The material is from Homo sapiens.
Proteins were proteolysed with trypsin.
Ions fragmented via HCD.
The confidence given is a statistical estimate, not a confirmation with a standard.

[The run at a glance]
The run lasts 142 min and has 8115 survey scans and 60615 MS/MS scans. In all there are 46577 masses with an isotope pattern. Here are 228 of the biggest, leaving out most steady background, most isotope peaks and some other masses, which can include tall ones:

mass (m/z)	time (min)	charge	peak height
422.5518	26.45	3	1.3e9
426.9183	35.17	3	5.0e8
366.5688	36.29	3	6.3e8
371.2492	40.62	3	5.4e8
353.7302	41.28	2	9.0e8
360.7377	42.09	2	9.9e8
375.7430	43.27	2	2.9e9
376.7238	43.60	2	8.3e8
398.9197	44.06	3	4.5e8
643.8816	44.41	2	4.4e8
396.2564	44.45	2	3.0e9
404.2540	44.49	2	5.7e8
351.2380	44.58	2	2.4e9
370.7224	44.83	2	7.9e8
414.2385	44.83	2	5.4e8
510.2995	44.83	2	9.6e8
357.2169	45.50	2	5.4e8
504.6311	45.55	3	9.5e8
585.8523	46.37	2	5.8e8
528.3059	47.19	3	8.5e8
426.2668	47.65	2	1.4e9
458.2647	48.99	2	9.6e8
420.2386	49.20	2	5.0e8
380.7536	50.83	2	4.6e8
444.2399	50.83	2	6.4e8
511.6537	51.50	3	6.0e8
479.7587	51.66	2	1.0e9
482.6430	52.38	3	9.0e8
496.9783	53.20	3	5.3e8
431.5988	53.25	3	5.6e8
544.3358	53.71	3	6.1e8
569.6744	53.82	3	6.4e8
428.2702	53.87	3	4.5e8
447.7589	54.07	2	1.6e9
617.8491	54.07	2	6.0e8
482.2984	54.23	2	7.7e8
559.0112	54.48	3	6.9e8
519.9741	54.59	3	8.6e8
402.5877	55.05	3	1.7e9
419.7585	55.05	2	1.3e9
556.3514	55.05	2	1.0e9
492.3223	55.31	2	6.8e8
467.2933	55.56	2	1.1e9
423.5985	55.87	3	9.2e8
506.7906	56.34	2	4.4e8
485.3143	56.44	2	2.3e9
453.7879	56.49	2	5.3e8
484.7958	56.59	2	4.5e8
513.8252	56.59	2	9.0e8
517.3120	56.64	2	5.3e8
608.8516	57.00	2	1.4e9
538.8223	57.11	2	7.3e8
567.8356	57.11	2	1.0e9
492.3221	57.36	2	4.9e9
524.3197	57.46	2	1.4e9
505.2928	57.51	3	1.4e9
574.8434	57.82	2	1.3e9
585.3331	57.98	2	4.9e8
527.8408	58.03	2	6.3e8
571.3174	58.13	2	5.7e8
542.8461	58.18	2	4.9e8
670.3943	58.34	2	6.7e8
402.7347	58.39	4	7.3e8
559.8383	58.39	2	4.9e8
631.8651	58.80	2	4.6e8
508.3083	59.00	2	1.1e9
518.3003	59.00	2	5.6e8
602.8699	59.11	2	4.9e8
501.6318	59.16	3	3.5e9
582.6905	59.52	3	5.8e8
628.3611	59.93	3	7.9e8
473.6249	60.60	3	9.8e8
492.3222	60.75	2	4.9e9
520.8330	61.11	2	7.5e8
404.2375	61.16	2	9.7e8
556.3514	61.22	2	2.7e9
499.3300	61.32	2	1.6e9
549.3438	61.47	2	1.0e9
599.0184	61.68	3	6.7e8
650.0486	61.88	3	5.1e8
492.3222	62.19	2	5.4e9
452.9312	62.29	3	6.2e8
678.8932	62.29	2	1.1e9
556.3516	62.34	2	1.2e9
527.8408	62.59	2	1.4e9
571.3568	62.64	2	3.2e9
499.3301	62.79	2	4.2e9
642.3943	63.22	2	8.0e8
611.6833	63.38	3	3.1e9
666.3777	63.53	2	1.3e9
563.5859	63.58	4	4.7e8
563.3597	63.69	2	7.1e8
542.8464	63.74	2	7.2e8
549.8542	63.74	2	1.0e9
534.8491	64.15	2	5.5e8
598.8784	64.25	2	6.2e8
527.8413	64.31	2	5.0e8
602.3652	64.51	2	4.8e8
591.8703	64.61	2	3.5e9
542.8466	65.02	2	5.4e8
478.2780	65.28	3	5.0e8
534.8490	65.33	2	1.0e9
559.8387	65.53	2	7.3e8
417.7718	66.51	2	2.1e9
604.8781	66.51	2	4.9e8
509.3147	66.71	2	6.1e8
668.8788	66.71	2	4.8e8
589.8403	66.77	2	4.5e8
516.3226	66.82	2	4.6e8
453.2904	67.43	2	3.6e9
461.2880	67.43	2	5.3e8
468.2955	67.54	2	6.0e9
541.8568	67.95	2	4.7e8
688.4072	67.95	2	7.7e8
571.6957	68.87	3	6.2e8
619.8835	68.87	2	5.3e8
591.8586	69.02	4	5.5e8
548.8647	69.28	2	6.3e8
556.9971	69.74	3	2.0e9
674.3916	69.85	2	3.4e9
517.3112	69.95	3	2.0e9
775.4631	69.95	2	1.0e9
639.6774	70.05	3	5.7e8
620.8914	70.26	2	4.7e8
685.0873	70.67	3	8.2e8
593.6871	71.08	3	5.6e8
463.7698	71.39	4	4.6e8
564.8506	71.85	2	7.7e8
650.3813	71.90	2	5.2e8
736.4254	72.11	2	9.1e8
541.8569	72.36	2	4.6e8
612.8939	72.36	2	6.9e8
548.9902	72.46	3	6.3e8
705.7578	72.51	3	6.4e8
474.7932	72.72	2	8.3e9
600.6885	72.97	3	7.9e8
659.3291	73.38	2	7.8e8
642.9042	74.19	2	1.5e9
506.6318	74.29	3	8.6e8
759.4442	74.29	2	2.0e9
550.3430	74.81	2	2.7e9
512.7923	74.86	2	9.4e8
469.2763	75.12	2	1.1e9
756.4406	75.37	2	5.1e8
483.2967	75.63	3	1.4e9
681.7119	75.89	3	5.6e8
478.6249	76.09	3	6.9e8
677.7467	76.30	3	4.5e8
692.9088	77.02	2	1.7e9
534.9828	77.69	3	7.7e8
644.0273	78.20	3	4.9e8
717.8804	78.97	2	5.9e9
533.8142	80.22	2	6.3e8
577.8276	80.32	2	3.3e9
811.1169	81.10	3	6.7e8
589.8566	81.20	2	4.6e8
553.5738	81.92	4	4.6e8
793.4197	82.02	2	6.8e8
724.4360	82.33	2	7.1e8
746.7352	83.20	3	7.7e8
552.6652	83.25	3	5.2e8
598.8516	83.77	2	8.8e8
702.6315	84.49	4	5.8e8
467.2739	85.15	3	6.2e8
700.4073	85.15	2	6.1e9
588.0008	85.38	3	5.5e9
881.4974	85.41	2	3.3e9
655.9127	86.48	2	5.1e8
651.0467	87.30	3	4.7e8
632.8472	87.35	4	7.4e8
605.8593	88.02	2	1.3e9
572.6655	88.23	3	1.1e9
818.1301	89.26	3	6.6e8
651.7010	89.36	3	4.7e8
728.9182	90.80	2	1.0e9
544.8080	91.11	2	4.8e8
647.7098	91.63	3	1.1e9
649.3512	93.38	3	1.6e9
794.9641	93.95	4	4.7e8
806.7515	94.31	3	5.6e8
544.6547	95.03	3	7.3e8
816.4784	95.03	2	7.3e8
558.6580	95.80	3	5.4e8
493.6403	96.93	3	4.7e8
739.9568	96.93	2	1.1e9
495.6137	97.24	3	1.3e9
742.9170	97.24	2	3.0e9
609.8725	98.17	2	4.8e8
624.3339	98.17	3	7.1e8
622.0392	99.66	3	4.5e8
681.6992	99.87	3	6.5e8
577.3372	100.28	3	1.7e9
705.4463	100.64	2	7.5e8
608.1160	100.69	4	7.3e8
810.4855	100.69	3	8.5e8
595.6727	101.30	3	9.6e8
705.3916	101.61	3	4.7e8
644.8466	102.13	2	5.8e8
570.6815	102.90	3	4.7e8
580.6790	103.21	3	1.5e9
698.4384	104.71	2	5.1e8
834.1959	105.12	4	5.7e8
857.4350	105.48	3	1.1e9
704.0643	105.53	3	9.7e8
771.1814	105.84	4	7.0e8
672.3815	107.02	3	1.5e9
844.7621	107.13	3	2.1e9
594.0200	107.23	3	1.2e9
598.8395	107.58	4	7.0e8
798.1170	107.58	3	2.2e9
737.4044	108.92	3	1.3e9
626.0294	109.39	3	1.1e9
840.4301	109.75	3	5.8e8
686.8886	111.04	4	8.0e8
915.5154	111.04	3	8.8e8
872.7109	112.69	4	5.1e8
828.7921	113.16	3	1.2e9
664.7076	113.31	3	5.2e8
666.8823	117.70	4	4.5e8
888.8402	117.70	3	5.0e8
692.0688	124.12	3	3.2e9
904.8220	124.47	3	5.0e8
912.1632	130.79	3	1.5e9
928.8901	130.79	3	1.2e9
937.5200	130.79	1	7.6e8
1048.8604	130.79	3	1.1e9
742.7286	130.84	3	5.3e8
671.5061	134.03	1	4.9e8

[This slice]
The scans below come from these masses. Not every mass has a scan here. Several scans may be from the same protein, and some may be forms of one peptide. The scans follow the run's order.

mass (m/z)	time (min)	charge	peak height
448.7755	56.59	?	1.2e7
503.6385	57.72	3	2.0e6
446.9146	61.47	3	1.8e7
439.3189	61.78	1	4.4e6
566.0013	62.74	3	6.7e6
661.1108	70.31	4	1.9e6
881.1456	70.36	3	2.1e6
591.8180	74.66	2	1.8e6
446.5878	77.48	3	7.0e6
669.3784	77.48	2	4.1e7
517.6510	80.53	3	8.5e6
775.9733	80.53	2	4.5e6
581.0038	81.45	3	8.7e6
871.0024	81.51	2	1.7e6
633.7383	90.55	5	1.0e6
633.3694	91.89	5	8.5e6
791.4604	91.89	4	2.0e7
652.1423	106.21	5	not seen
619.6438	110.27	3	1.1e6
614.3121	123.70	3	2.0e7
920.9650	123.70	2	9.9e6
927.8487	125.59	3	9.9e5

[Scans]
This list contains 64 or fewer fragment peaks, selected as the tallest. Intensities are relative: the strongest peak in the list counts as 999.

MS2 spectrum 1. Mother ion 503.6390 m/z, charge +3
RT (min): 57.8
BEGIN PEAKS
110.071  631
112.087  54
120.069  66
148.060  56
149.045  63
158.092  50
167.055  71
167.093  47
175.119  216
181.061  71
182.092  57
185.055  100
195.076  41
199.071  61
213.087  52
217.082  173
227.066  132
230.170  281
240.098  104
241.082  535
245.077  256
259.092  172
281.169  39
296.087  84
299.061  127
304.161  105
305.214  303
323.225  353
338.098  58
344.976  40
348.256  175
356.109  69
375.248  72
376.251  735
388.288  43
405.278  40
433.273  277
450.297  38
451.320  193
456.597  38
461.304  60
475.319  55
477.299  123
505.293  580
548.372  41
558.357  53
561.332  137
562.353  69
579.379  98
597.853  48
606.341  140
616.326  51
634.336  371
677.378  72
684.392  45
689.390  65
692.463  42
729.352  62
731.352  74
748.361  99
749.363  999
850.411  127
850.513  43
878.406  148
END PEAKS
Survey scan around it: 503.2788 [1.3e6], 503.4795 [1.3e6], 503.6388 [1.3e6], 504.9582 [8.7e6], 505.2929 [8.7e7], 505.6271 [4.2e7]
Candidate: (tmtpro)-QQQQLQK(tmtpro) (0.80); alternatively (tmtpro)-QQQQIQK(tmtpro) (0.10)
Protein: Misshapen-like kinase 1 (MINK1, Q8N4C8) (or a close relative)
Matched peaks (first sequence): 451.320 [y1], 579.379 [y2], 692.463 [y3], 433.273 [b1], 561.332 [b2], 689.390 [b3], 562.353 [y2-NH3], 405.278 [a1], 305.214 [cleaved tag]

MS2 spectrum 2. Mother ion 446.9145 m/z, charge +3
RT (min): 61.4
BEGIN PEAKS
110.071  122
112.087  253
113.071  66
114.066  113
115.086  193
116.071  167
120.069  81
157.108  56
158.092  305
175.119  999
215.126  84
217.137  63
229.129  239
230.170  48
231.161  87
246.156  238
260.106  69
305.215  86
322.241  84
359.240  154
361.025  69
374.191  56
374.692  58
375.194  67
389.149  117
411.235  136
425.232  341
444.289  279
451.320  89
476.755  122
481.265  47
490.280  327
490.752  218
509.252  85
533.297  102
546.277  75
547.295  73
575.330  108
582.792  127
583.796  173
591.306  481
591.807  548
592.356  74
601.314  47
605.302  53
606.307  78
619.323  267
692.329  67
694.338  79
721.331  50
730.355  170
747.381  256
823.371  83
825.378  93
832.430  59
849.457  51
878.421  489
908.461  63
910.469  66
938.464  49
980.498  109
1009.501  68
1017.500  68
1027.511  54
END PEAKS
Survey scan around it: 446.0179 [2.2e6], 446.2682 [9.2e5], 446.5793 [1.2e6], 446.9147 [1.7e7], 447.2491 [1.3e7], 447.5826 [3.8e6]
Candidate: (tmtpro)-RMQEMIAR (0.99)
Protein: Septin-2 (SEPTIN2, Q15019)
Matched peaks: 175.119 [y1], 246.156 [y2], 359.240 [y3], 490.280 [y4], 619.323 [y5], 747.381 [y6], 374.191 [y6++], 878.421 [y7], 231.161 [b1++], 592.356 [b2], 849.457 [b4], 425.232 [b4++], 980.498 [b5], 490.752 [b5++], 547.295 [b6++], 157.108 [y1-H2O], 158.092 [y1-NH3], 229.129 [y2-NH3], 601.314 [y5-H2O], 730.355 [y6-NH3], 575.330 [b2-NH3], 832.430 [b4-NH3], 260.106 [internal MQ], 389.149 [internal MQE], 112.087 [imm(R-NH3)], 305.215 [cleaved tag]

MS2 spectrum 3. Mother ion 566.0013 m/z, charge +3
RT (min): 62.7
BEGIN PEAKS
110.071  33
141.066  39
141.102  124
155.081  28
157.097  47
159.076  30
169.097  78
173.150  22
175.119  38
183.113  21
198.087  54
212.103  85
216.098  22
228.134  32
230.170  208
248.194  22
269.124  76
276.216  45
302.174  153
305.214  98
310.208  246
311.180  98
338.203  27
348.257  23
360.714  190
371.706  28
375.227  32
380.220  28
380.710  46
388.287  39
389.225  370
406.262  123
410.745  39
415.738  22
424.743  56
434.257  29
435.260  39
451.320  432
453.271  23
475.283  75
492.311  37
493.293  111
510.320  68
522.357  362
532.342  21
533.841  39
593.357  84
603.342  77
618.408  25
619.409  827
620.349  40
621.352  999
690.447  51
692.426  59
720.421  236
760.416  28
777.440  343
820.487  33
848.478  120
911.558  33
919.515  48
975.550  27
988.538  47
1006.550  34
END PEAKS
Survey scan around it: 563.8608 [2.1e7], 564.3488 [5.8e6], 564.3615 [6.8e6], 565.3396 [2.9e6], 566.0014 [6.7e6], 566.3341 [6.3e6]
Candidate: (tmtpro)-TSQVGAASAPAK(tmtpro) (0.99)
Protein: Treacle protein (TCOF1, Q13428)
Matched peaks: 451.320 [y1], 522.357 [y2], 619.409 [y3], 310.208 [y3++], 690.447 [y4], 406.262 [b1], 493.293 [b2], 621.352 [b3], 720.421 [b4], 777.440 [b5], 848.478 [b6], 919.515 [b7], 1006.550 [b8], 475.283 [b2-H2O], 603.342 [b3-H2O], 760.416 [b5-NH3], 988.538 [b8-H2O], 593.357 [a3], 692.426 [a4], 820.487 [a6], 141.066 [internal AS-H2O], 141.102 [internal AP-CO], 157.097 [internal VG], 159.076 [internal AS], 169.097 [internal AP], 198.087 [internal SQ-H2O], 216.098 [internal SQ], 228.134 [internal QV], 305.214 [cleaved tag]

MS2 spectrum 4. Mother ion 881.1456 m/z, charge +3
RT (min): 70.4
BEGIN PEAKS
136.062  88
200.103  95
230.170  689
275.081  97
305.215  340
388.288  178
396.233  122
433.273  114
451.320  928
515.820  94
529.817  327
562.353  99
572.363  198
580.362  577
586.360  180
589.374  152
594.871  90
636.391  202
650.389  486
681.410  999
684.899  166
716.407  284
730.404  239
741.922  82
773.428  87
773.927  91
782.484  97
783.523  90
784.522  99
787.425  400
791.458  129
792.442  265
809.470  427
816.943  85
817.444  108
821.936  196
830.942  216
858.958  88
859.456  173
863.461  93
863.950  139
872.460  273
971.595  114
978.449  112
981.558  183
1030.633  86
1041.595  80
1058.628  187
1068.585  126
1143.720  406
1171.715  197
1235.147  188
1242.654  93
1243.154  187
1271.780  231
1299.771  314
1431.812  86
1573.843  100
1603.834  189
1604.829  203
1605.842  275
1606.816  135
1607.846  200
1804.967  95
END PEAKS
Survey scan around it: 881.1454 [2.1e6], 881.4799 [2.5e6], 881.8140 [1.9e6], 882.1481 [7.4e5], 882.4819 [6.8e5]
Candidate: (tmtpro)-QRPLTASLQC(cam)NSTAQTEK(tmtpro) (0.99)
Protein: CGG triplet repeat-binding protein 1 (CGGBP1, Q9UFW8)
Matched peaks: 451.320 [y1], 580.362 [y2], 681.410 [y3], 809.470 [y4], 981.558 [y6], 1068.585 [y7], 433.273 [b1], 589.374 [b2], 971.595 [b6], 1058.628 [b7], 529.817 [b7++], 1171.715 [b8], 586.360 [b8++], 1299.771 [b9], 650.389 [b9++], 730.404 [b10++], 1573.843 [b11], 787.425 [b11++], 830.942 [b12++], 562.353 [y2-H2O], 791.458 [y4-H2O], 792.442 [y4-NH3], 396.233 [y4-H2O++], 782.484 [b4-NH3], 1041.595 [b7-NH3], 821.936 [b12-H2O++], 872.460 [b13-H2O++], 1030.633 [a7], 1143.720 [a8], 1271.780 [a9], 200.103 [internal AQ], 275.081 [internal C(cam)N], 305.215 [cleaved tag]

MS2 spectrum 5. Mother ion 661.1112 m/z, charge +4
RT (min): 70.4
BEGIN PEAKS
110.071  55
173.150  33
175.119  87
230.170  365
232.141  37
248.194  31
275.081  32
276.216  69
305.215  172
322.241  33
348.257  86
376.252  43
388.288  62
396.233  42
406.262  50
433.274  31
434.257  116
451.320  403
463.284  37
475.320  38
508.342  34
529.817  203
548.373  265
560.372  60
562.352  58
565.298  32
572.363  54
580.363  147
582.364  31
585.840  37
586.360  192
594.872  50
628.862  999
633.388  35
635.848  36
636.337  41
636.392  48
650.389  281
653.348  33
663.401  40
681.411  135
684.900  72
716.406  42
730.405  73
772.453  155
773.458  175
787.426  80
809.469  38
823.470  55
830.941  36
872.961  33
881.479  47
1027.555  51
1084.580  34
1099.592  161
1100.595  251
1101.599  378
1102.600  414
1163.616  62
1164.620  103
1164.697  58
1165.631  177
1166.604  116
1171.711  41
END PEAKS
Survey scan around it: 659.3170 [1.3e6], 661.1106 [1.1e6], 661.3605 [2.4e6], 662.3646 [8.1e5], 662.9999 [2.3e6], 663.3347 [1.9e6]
Same neutral mass as scan 4, in a different charge state and at about the same time. Recurring here: scan 4's b9++, b10++, b11++, b12++, y1, y2, y3 and y4.
Candidate: (tmtpro)-QRPLTASLQC(cam)NSTAQTEK(tmtpro) (0.99)
Protein: CGG triplet repeat-binding protein 1 (CGGBP1, Q9UFW8)
Matched peaks: 451.320 [y1], 580.363 [y2], 681.411 [y3], 809.469 [y4], 433.274 [b1], 529.817 [b7++], 1171.711 [b8], 586.360 [b8++], 650.389 [b9++], 730.405 [b10++], 787.426 [b11++], 830.941 [b12++], 562.352 [y2-H2O], 663.401 [y3-H2O], 396.233 [y4-H2O++], 1164.620 [y8-H2O], 305.215 [cleaved tag]

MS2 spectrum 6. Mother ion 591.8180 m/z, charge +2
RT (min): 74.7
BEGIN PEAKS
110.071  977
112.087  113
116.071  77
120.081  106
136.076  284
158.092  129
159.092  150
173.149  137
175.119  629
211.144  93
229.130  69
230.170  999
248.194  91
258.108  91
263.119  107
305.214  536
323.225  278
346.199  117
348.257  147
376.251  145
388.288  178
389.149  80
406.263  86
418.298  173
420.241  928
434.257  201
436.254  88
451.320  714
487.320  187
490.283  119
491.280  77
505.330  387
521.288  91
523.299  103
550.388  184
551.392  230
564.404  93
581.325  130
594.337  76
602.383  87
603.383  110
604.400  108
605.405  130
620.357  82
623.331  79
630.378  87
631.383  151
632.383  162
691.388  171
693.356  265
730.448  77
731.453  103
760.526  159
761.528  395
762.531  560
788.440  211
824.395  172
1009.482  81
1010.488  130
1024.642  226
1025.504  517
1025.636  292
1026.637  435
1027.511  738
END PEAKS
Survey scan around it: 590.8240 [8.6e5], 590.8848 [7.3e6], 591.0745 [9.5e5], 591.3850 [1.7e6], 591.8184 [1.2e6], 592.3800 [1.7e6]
Relative to scan 2, this peptide measures about 156.10 Da lighter. Recurring here: scan 2's y1 and y4. Shifted by that mass: that scan's b2 to 436.254 (b1 here), b4 to 693.356 (b3 here), b5 to 824.395 (b4 here).
Candidate: (tmtpro)-MQEMIAR (0.90)
Protein: Septin-2 (SEPTIN2, Q15019)
Matched peaks: 175.119 [y1], 490.283 [y4], 436.254 [b1], 693.356 [b3], 824.395 [b4], 158.092 [y1-NH3], 229.130 [y2-NH3], 112.087 [imm(R-NH3)], 305.214 [cleaved tag]

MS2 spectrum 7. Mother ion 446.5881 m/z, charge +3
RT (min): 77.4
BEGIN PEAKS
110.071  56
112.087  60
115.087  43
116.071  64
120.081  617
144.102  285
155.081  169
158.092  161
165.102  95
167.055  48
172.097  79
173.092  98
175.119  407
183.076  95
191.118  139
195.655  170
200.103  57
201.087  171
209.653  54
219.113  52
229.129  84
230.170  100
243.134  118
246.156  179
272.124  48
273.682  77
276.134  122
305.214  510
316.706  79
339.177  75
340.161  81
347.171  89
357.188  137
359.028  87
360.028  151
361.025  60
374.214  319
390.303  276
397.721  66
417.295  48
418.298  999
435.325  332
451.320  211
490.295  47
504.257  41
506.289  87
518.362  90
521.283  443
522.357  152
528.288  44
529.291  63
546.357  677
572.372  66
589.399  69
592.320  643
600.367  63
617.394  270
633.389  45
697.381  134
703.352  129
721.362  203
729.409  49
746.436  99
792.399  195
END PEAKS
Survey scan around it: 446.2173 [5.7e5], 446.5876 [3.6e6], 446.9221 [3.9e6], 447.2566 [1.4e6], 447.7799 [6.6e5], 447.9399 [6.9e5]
Candidate: (tmtpro)-LQAEAFQAR (0.99)
Protein: Apolipoprotein E (APOE, P02649)
Matched peaks: 175.119 [y1], 246.156 [y2], 374.214 [y3], 521.283 [y4], 592.320 [y5], 721.362 [y6], 792.399 [y7], 418.298 [b1], 546.357 [b2], 617.394 [b3], 746.436 [b4], 158.092 [y1-NH3], 229.129 [y2-NH3], 357.188 [y3-NH3], 504.257 [y4-NH3], 703.352 [y6-H2O], 600.367 [b3-NH3], 729.409 [b4-NH3], 390.303 [a1], 518.362 [a2], 589.399 [a3], 173.092 [internal AE-CO], 183.076 [internal AE-H2O], 191.118 [internal AF-CO], 200.103 [internal QA], 201.087 [internal AE], 219.113 [internal AF], 272.124 [internal AEA], 276.134 [internal FQ], 347.171 [internal AFQ], 112.087 [imm(R-NH3)], 120.081 [imm(F)], 305.214 [cleaved tag]

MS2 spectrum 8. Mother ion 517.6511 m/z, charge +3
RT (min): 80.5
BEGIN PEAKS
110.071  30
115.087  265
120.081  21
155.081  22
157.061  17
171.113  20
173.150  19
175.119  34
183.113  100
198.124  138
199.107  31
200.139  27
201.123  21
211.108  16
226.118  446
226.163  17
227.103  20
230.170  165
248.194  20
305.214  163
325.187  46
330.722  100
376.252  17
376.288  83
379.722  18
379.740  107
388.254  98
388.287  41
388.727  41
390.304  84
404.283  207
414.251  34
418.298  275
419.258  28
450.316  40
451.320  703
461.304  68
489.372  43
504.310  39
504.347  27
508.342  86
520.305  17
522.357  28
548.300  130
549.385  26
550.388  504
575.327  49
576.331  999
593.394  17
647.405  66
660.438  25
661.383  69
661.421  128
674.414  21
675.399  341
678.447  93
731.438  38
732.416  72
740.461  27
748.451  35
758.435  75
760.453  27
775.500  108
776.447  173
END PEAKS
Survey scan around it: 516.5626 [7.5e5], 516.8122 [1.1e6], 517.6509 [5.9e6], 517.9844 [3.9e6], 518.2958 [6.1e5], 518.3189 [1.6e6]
Candidate: (tmtpro)-VGDVTPQVK(tmtpro) (0.99)
Protein: Treacle protein (TCOF1, Q13428)
Matched peaks: 451.320 [y1], 226.163 [y1++], 550.388 [y2], 678.447 [y3], 775.500 [y4], 388.254 [y4++], 404.283 [b1], 461.304 [b2], 576.331 [b3], 675.399 [b4], 776.447 [b5], 660.438 [y3-H2O], 661.421 [y3-NH3], 379.740 [y4-NH3++], 758.435 [b5-H2O], 376.288 [a1], 647.405 [a4], 748.451 [a5], 171.113 [internal TP-CO], 183.113 [internal VT-H2O], 198.124 [internal PQ-CO], 199.107 [internal TP], 201.123 [internal VT], 226.118 [internal PQ], 325.187 [internal PQV], 305.214 [cleaved tag]

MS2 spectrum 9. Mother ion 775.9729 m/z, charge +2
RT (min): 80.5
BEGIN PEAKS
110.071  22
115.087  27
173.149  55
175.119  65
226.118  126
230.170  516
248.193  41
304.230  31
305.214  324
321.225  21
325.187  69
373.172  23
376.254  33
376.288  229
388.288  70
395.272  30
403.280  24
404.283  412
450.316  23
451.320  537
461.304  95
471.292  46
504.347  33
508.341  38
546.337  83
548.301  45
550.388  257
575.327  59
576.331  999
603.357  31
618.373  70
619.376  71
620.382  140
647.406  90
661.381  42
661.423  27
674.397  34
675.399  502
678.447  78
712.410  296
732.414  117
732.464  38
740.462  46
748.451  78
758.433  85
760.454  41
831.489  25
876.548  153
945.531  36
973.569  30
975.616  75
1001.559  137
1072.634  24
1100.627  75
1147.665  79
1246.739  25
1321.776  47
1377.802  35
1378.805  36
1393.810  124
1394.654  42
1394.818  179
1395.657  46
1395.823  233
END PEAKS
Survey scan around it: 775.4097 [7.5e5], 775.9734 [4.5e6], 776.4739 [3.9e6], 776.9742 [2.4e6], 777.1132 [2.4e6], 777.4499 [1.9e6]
The same neutral mass as scan 8, in a different charge state and at about the same time. Recurring here: scan 8's b1, b2, b3, b4, y1, y2 and y3.
Candidate: (tmtpro)-VGDVTPQVK(tmtpro) (0.99)
Protein: Treacle protein (TCOF1, Q13428)
Matched peaks: 451.320 [y1], 550.388 [y2], 678.447 [y3], 876.548 [y5], 975.616 [y6], 1147.665 [y8], 404.283 [b1], 461.304 [b2], 576.331 [b3], 675.399 [b4], 1001.559 [b7], 1100.627 [b8], 661.423 [y3-NH3], 1072.634 [y7-H2O], 758.433 [b5-H2O], 376.288 [a1], 647.406 [a4], 973.569 [a7], 226.118 [internal PQ], 325.187 [internal PQV], 373.172 [internal GDVT], 305.214 [cleaved tag]

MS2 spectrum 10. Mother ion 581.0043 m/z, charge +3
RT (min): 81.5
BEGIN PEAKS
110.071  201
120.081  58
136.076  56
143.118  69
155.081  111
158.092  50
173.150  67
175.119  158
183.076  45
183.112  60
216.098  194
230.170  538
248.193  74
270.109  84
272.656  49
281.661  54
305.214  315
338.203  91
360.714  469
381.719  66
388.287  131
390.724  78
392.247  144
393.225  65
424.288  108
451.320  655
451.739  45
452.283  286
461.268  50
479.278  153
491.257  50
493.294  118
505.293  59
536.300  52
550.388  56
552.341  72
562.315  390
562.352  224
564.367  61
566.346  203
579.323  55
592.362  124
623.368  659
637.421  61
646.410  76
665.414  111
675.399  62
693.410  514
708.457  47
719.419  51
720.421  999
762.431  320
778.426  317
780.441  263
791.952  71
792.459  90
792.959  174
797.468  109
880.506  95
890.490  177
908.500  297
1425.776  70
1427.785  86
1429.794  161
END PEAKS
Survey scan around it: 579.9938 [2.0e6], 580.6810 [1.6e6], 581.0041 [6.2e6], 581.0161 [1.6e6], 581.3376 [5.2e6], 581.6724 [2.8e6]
Candidate: (tmtpro)-SSTLSQLPGDK(tmtpro) (0.99)
Protein: C-Jun-amino-terminal kinase-interacting protein 4 (SPAG9, O60271)
Matched peaks: 451.320 [y1], 566.346 [y2], 623.368 [y3], 720.421 [y4], 360.714 [y4++], 392.247 [b1], 479.278 [b2], 693.410 [b4], 780.441 [b5], 908.500 [b6], 461.268 [b2-H2O], 562.315 [b3-H2O], 675.399 [b4-H2O], 762.431 [b5-H2O], 890.490 [b6-H2O], 665.414 [a4], 880.506 [a6], 155.081 [internal PG], 216.098 [internal SQ], 270.109 [internal PGD], 305.214 [cleaved tag]

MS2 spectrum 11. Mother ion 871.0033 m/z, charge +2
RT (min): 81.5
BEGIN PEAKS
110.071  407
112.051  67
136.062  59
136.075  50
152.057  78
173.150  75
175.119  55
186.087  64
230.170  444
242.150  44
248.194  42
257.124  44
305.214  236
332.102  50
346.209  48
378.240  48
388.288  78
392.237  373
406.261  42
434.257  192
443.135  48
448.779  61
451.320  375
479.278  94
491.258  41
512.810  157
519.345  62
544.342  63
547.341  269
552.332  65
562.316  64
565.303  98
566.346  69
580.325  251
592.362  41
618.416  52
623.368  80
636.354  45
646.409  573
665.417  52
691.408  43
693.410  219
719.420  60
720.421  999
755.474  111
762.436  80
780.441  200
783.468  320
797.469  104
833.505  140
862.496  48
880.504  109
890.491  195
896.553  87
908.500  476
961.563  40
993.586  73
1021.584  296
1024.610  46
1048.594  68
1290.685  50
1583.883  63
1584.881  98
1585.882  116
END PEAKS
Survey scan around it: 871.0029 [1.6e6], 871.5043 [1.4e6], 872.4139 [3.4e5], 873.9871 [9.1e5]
Same neutral mass as scan 10, in a different charge state and at about the same time. Recurring here: scan 10's b2, b4, b5, b6, y1, y2, y3 and y4.
Candidate: (tmtpro)-SSTLSQLPGDK(tmtpro) (0.99)
Protein: C-Jun-amino-terminal kinase-interacting protein 4 (SPAG9, O60271)
Matched peaks: 451.320 [y1], 566.346 [y2], 623.368 [y3], 720.421 [y4], 833.505 [y5], 961.563 [y6], 1048.594 [y7], 479.278 [b2], 580.325 [b3], 693.410 [b4], 780.441 [b5], 908.500 [b6], 1021.584 [b7], 1290.685 [b10], 562.316 [b3-H2O], 762.436 [b5-H2O], 890.491 [b6-H2O], 552.332 [a3], 665.417 [a4], 880.504 [a6], 993.586 [a7], 862.496 [p-NH3++], 242.150 [internal QL], 305.214 [cleaved tag]

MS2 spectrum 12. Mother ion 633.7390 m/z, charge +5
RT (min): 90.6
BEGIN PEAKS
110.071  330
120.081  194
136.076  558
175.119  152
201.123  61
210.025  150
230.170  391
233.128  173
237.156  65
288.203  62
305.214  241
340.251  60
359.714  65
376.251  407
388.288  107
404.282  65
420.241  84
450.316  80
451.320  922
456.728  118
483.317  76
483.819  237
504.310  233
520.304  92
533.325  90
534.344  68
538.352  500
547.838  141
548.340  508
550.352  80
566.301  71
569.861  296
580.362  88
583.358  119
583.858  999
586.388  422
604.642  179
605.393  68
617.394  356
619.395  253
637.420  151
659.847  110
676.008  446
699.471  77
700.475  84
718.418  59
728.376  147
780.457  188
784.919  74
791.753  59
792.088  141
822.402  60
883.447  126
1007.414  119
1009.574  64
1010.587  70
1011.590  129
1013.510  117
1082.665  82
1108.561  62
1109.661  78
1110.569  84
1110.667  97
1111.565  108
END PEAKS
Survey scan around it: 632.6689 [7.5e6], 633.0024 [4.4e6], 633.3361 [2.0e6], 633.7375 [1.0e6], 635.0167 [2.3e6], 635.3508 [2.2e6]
Candidate: (tmtpro)-LYHAHTYQHLQDVDIEPYVSK(tmtpro) (0.99)
Protein: C-Jun-amino-terminal kinase-interacting protein 4 (SPAG9, O60271)
Matched peaks: 451.320 [y1], 538.352 [y2], 637.420 [y3], 718.418 [b3], 359.714 [b3++], 659.847 [b8++], 728.376 [b9++], 784.919 [b10++], 566.301 [b11+++], 604.642 [b12+++], 1013.510 [b14++], 676.008 [b14+++], 1111.565 [y16-NH3++], 110.071 [imm(H)], 136.076 [imm(Y)], 305.214 [cleaved tag]

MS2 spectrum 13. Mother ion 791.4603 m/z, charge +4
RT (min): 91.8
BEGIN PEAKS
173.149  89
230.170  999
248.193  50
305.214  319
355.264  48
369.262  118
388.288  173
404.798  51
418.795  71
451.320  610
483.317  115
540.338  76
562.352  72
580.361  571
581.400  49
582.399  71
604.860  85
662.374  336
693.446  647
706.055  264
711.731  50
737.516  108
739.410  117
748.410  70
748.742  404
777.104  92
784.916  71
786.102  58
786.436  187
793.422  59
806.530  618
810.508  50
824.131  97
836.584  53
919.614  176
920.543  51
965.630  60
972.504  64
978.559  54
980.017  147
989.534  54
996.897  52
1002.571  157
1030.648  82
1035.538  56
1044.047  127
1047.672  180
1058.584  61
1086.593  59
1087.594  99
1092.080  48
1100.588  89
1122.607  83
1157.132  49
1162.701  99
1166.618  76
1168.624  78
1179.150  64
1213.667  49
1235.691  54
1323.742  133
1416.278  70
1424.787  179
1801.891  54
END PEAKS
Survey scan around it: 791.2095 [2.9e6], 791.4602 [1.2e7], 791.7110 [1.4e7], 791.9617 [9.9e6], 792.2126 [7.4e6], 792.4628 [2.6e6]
Candidate: (tmtpro)-K(tmtpro)VENEDMNK(tmtpro)DQILLEK(tmtpro) (0.99)
Protein: Septin-2 (SEPTIN2, Q15019)
Matched peaks: 451.320 [y1], 580.361 [y2], 693.446 [y3], 806.530 [y4], 919.614 [y5], 1047.672 [y6], 1162.701 [y7], 920.543 [y10++], 1213.667 [y15++], 737.516 [b1], 369.262 [b1++], 836.584 [b2], 418.795 [b2++], 965.630 [b3], 483.317 [b3++], 540.338 [b4++], 604.860 [b5++], 1323.742 [b6], 662.374 [b6++], 784.916 [b8++], 1058.584 [b10++], 706.055 [b10+++], 1122.607 [b11++], 748.742 [b11+++], 1179.150 [b12++], 786.436 [b12+++], 1235.691 [b13++], 824.131 [b13+++], 562.352 [y2-H2O], 1030.648 [y6-NH3], 793.422 [internal DMNK(tmtpro)], 305.214 [cleaved tag]

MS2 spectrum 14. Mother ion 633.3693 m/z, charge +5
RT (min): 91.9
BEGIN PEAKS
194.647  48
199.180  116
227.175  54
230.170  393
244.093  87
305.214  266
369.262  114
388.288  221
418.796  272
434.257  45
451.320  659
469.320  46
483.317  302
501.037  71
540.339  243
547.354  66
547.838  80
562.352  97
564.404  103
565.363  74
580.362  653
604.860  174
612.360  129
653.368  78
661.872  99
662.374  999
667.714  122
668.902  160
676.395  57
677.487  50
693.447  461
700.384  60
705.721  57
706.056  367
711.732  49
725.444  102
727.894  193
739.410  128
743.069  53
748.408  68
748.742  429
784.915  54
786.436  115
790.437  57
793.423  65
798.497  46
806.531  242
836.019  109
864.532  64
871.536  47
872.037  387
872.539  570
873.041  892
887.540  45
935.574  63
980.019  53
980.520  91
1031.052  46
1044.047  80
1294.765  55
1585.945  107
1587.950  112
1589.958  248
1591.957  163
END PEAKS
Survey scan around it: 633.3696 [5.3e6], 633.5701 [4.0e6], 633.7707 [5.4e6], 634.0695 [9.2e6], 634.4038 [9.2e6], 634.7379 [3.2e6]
Same neutral mass as scan 13, in a different charge state and at about the same time. Shared peaks include that scan's b8++, b10+++, b11+++, b12+++, y1, y2, y3 and y4.
Candidate: (tmtpro)-K(tmtpro)VENEDMNK(tmtpro)DQILLEK(tmtpro) (0.99)
Protein: Septin-2 (SEPTIN2, Q15019)
Matched peaks: 451.320 [y1], 580.362 [y2], 693.447 [y3], 806.531 [y4], 369.262 [b1++], 418.796 [b2++], 483.317 [b3++], 540.339 [b4++], 604.860 [b5++], 662.374 [b6++], 727.894 [b7++], 784.915 [b8++], 667.714 [b9+++], 706.056 [b10+++], 748.742 [b11+++], 786.436 [b12+++], 562.352 [y2-H2O], 653.368 [b6-H2O++], 199.180 [internal IL-CO], 227.175 [internal IL], 244.093 [internal EN], 547.354 [internal NK(tmtpro)], 676.395 [internal K(tmtpro)DQ], 790.437 [internal NK(tmtpro)DQ], 793.423 [internal DMNK(tmtpro)], 305.214 [cleaved tag]

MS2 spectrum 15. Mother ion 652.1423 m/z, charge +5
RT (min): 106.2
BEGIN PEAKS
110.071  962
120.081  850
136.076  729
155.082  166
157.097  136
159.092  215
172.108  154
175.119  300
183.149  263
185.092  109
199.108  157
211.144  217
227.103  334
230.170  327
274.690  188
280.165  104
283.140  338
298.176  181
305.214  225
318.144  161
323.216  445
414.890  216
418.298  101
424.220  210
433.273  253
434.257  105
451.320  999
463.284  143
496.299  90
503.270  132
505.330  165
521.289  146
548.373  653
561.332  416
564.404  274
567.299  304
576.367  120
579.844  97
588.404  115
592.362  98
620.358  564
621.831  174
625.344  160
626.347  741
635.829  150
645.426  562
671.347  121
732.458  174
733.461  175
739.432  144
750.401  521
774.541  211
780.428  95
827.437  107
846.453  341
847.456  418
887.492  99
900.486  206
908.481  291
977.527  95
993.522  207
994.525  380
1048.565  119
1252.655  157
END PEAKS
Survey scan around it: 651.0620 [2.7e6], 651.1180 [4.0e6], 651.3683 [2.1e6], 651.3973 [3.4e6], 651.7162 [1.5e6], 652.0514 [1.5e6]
Candidate: (tmtpro)-QQPTQFINPETPGYVGFANLPNQVHR (0.90)
Protein: Septin-2 (SEPTIN2, Q15019)
Matched peaks: 175.119 [y1], 750.401 [y6], 977.527 [y8], 1048.565 [y9], 1252.655 [y11], 433.273 [b1], 561.332 [b2], 887.492 [b5], 846.453 [y7-NH3], 318.144 [internal PGY], 110.071 [imm(H)], 120.081 [imm(F)], 136.076 [imm(Y)], 305.214 [cleaved tag]

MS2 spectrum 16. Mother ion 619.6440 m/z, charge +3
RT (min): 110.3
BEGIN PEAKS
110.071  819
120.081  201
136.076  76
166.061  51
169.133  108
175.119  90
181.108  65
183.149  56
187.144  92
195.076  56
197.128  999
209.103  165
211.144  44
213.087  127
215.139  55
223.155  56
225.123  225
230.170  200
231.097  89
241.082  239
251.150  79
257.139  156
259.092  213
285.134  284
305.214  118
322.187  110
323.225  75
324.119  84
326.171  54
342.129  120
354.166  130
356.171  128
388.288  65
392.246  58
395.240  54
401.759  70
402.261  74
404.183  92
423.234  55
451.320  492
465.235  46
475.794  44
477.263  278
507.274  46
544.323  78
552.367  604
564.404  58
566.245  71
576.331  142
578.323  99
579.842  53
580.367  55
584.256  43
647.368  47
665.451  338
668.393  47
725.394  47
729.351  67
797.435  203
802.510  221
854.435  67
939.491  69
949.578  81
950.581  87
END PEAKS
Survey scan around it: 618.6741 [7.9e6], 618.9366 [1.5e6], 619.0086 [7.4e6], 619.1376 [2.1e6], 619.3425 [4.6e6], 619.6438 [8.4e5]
Candidate: (tmtpro)-SWFEPLVEDM(ox)QR (0.90)
Protein: Apolipoprotein E (APOE, P02649)
Matched peaks: 175.119 [y1], 392.246 [b1], 578.323 [b2], 725.394 [b3], 854.435 [b4], 729.351 [y6-CH4SO], 939.491 [y8-CH4SO], 120.081 [imm(F)], 305.214 [cleaved tag]

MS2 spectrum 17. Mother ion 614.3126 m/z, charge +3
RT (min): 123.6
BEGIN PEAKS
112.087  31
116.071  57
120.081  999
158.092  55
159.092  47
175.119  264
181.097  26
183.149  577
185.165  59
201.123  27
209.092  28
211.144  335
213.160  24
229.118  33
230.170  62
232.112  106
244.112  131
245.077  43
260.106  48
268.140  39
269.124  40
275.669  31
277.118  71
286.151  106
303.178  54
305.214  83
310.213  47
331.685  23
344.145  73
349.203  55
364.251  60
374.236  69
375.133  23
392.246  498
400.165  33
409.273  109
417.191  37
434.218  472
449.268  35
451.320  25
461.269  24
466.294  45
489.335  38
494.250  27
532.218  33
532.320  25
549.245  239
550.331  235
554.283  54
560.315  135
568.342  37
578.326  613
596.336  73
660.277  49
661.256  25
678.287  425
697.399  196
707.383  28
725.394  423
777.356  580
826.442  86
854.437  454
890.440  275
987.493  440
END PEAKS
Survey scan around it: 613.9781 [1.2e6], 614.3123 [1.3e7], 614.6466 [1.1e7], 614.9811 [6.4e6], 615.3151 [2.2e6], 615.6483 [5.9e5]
Compared with scan 16, the neutral mass is about 15.99 Da lighter. Shared peaks include scan 16's b1, b2, b3, b4 and y1.
Candidate: (tmtpro)-SWFEPLVEDMQR (0.99)
Protein: Apolipoprotein E (APOE, P02649)
Matched peaks: 175.119 [y1], 303.178 [y2], 434.218 [y3], 549.245 [y4], 678.287 [y5], 777.356 [y6], 890.440 [y7], 987.493 [y8], 494.250 [y8++], 392.246 [b1], 578.326 [b2], 725.394 [b3], 854.437 [b4], 158.092 [y1-NH3], 286.151 [y2-NH3], 417.191 [y3-NH3], 532.218 [y4-NH3], 660.277 [y5-H2O], 661.256 [y5-NH3], 560.315 [b2-H2O], 707.383 [b3-H2O], 364.251 [a1], 550.331 [a2], 697.399 [a3], 826.442 [a4], 183.149 [internal PL-CO], 185.165 [internal LV-CO], 201.123 [internal VE-CO], 211.144 [internal PL], 213.160 [internal LV], 229.118 [internal VE], 232.112 [internal MQ-CO], 245.077 [internal ED], 260.106 [internal MQ], 277.118 [internal FE], 310.213 [internal PLV], 344.145 [internal VED], 375.133 [internal DMQ], 554.283 [internal PLVED], 112.087 [imm(R-NH3)], 120.081 [imm(F)], 159.092 [imm(W)], 305.214 [cleaved tag]

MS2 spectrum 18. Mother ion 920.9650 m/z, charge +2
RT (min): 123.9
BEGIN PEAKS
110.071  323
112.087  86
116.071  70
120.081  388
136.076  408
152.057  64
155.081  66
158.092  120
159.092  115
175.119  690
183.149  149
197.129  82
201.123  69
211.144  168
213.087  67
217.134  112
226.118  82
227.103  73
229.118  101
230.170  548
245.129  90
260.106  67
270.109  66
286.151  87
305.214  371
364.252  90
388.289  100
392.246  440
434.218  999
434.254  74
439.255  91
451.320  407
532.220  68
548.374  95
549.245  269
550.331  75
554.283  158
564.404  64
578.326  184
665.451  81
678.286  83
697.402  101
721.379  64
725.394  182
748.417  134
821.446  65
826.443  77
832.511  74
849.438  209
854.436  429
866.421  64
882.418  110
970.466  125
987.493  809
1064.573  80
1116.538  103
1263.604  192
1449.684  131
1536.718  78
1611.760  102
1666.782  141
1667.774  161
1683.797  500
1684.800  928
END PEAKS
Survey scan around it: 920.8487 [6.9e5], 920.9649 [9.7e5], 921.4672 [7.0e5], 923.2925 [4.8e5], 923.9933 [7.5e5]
Same neutral mass as scan 17, at another charge and at about the same time. Recurring here: that scan's b2, b3, b4, y1, y3, y4, y5 and y8.
Candidate: (tmtpro)-SWFEPLVEDMQR (0.99)
Protein: Apolipoprotein E (APOE, P02649)
Matched peaks: 175.119 [y1], 434.218 [y3], 549.245 [y4], 678.286 [y5], 987.493 [y8], 1116.538 [y9], 1263.604 [y10], 1449.684 [y11], 392.246 [b1], 578.326 [b2], 725.394 [b3], 854.436 [b4], 1064.573 [b6], 158.092 [y1-NH3], 286.151 [y2-NH3], 532.220 [y4-NH3], 970.466 [y8-NH3], 364.252 [a1], 550.331 [a2], 697.402 [a3], 826.443 [a4], 183.149 [internal PL-CO], 201.123 [internal VE-CO], 211.144 [internal PL], 227.103 [internal EP], 229.118 [internal VE], 260.106 [internal MQ], 439.255 [internal EPLV], 554.283 [internal PLVED], 112.087 [imm(R-NH3)], 120.081 [imm(F)], 159.092 [imm(W)], 305.214 [cleaved tag]

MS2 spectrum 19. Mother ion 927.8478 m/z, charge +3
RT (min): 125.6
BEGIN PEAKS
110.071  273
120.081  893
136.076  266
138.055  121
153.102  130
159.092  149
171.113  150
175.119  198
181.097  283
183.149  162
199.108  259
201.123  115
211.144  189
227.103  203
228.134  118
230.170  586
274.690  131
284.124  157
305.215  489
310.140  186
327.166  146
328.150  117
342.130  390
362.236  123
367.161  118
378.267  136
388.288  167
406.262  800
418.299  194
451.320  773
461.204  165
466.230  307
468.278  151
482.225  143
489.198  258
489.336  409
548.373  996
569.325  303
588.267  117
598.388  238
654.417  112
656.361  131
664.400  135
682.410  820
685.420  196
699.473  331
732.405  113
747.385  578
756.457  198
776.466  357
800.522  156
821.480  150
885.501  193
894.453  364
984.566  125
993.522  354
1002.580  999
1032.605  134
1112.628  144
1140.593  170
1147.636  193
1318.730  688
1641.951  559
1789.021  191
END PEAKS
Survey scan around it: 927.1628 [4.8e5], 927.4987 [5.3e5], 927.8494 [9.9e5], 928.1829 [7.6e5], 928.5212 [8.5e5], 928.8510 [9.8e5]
Candidate: (tmtpro)-TPEDFVFPLLPNEELREK(tmtpro) (0.90)
Protein: E3 ubiquitin-protein ligase ARIH2 (ARIH2, O95376)
Matched peaks: 451.320 [y1], 1318.730 [y8], 1641.951 [y11], 821.480 [y11++], 1789.021 [y12], 406.262 [b1], 747.385 [b4], 894.453 [b5], 993.522 [b6], 1140.593 [b7], 378.267 [a1], 342.130 [internal PED], 489.198 [internal PEDF], 588.267 [internal PEDFV], 120.081 [imm(F)], 305.215 [cleaved tag]

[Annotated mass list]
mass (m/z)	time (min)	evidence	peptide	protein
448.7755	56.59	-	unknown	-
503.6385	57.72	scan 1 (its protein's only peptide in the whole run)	(tmtpro)-QQQQLQK(tmtpro) (I or L uncertain)	MINK1 (or a close relative) (rests on one peptide)
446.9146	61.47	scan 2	(tmtpro)-RMQEMIAR	SEPTIN2
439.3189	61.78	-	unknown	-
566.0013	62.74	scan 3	(tmtpro)-TSQVGAASAPAK(tmtpro)	TCOF1
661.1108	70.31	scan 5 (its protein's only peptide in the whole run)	(tmtpro)-QRPLTASLQC(cam)NSTAQTEK(tmtpro)	CGGBP1 (rests on one peptide)
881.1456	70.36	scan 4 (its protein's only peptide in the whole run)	(tmtpro)-QRPLTASLQC(cam)NSTAQTEK(tmtpro)	CGGBP1 (rests on one peptide)
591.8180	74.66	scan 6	(tmtpro)-MQEMIAR	SEPTIN2
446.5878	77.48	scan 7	(tmtpro)-LQAEAFQAR	APOE
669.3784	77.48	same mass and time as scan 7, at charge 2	(tmtpro)-LQAEAFQAR	APOE
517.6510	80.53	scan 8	(tmtpro)-VGDVTPQVK(tmtpro)	TCOF1
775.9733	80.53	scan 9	(tmtpro)-VGDVTPQVK(tmtpro)	TCOF1
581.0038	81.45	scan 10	(tmtpro)-SSTLSQLPGDK(tmtpro)	SPAG9
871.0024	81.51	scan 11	(tmtpro)-SSTLSQLPGDK(tmtpro)	SPAG9
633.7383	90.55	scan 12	(tmtpro)-LYHAHTYQHLQDVDIEPYVSK(tmtpro)	SPAG9
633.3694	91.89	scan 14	(tmtpro)-K(tmtpro)VENEDMNK(tmtpro)DQILLEK(tmtpro)	SEPTIN2
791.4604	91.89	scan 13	(tmtpro)-K(tmtpro)VENEDMNK(tmtpro)DQILLEK(tmtpro)	SEPTIN2
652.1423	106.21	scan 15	(tmtpro)-QQPTQFINPETPGYVGFANLPNQVHR	SEPTIN2
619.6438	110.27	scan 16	(tmtpro)-SWFEPLVEDM(ox)QR	APOE
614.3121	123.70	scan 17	(tmtpro)-SWFEPLVEDMQR	APOE
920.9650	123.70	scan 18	(tmtpro)-SWFEPLVEDMQR	APOE
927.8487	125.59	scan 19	(tmtpro)-TPEDFVFPLLPNEELREK(tmtpro)	ARIH2

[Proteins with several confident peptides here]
- Scans 2, 6, 13, 14 and 15: 4 peptides of Septin-2 (SEPTIN2, Q15019). These scans cover residues 4-29, 310-325 and 331-338 of its 361 residues.
- Scans 3, 8 and 9: 2 peptides of Treacle protein (TCOF1, Q13428). These scans cover residues 245-253 and 368-379 of its 1488 residues.
- Scans 7, 16, 17 and 18: 2 peptides of Apolipoprotein E (APOE, P02649). These scans cover residues 270-278 and 281-292 of its 317 residues.
- Scans 10, 11 and 12: 2 peptides of C-Jun-amino-terminal kinase-interacting protein 4 (SPAG9, O60271). These scans cover residues 593-603 and 1114-1134 of its 1321 residues.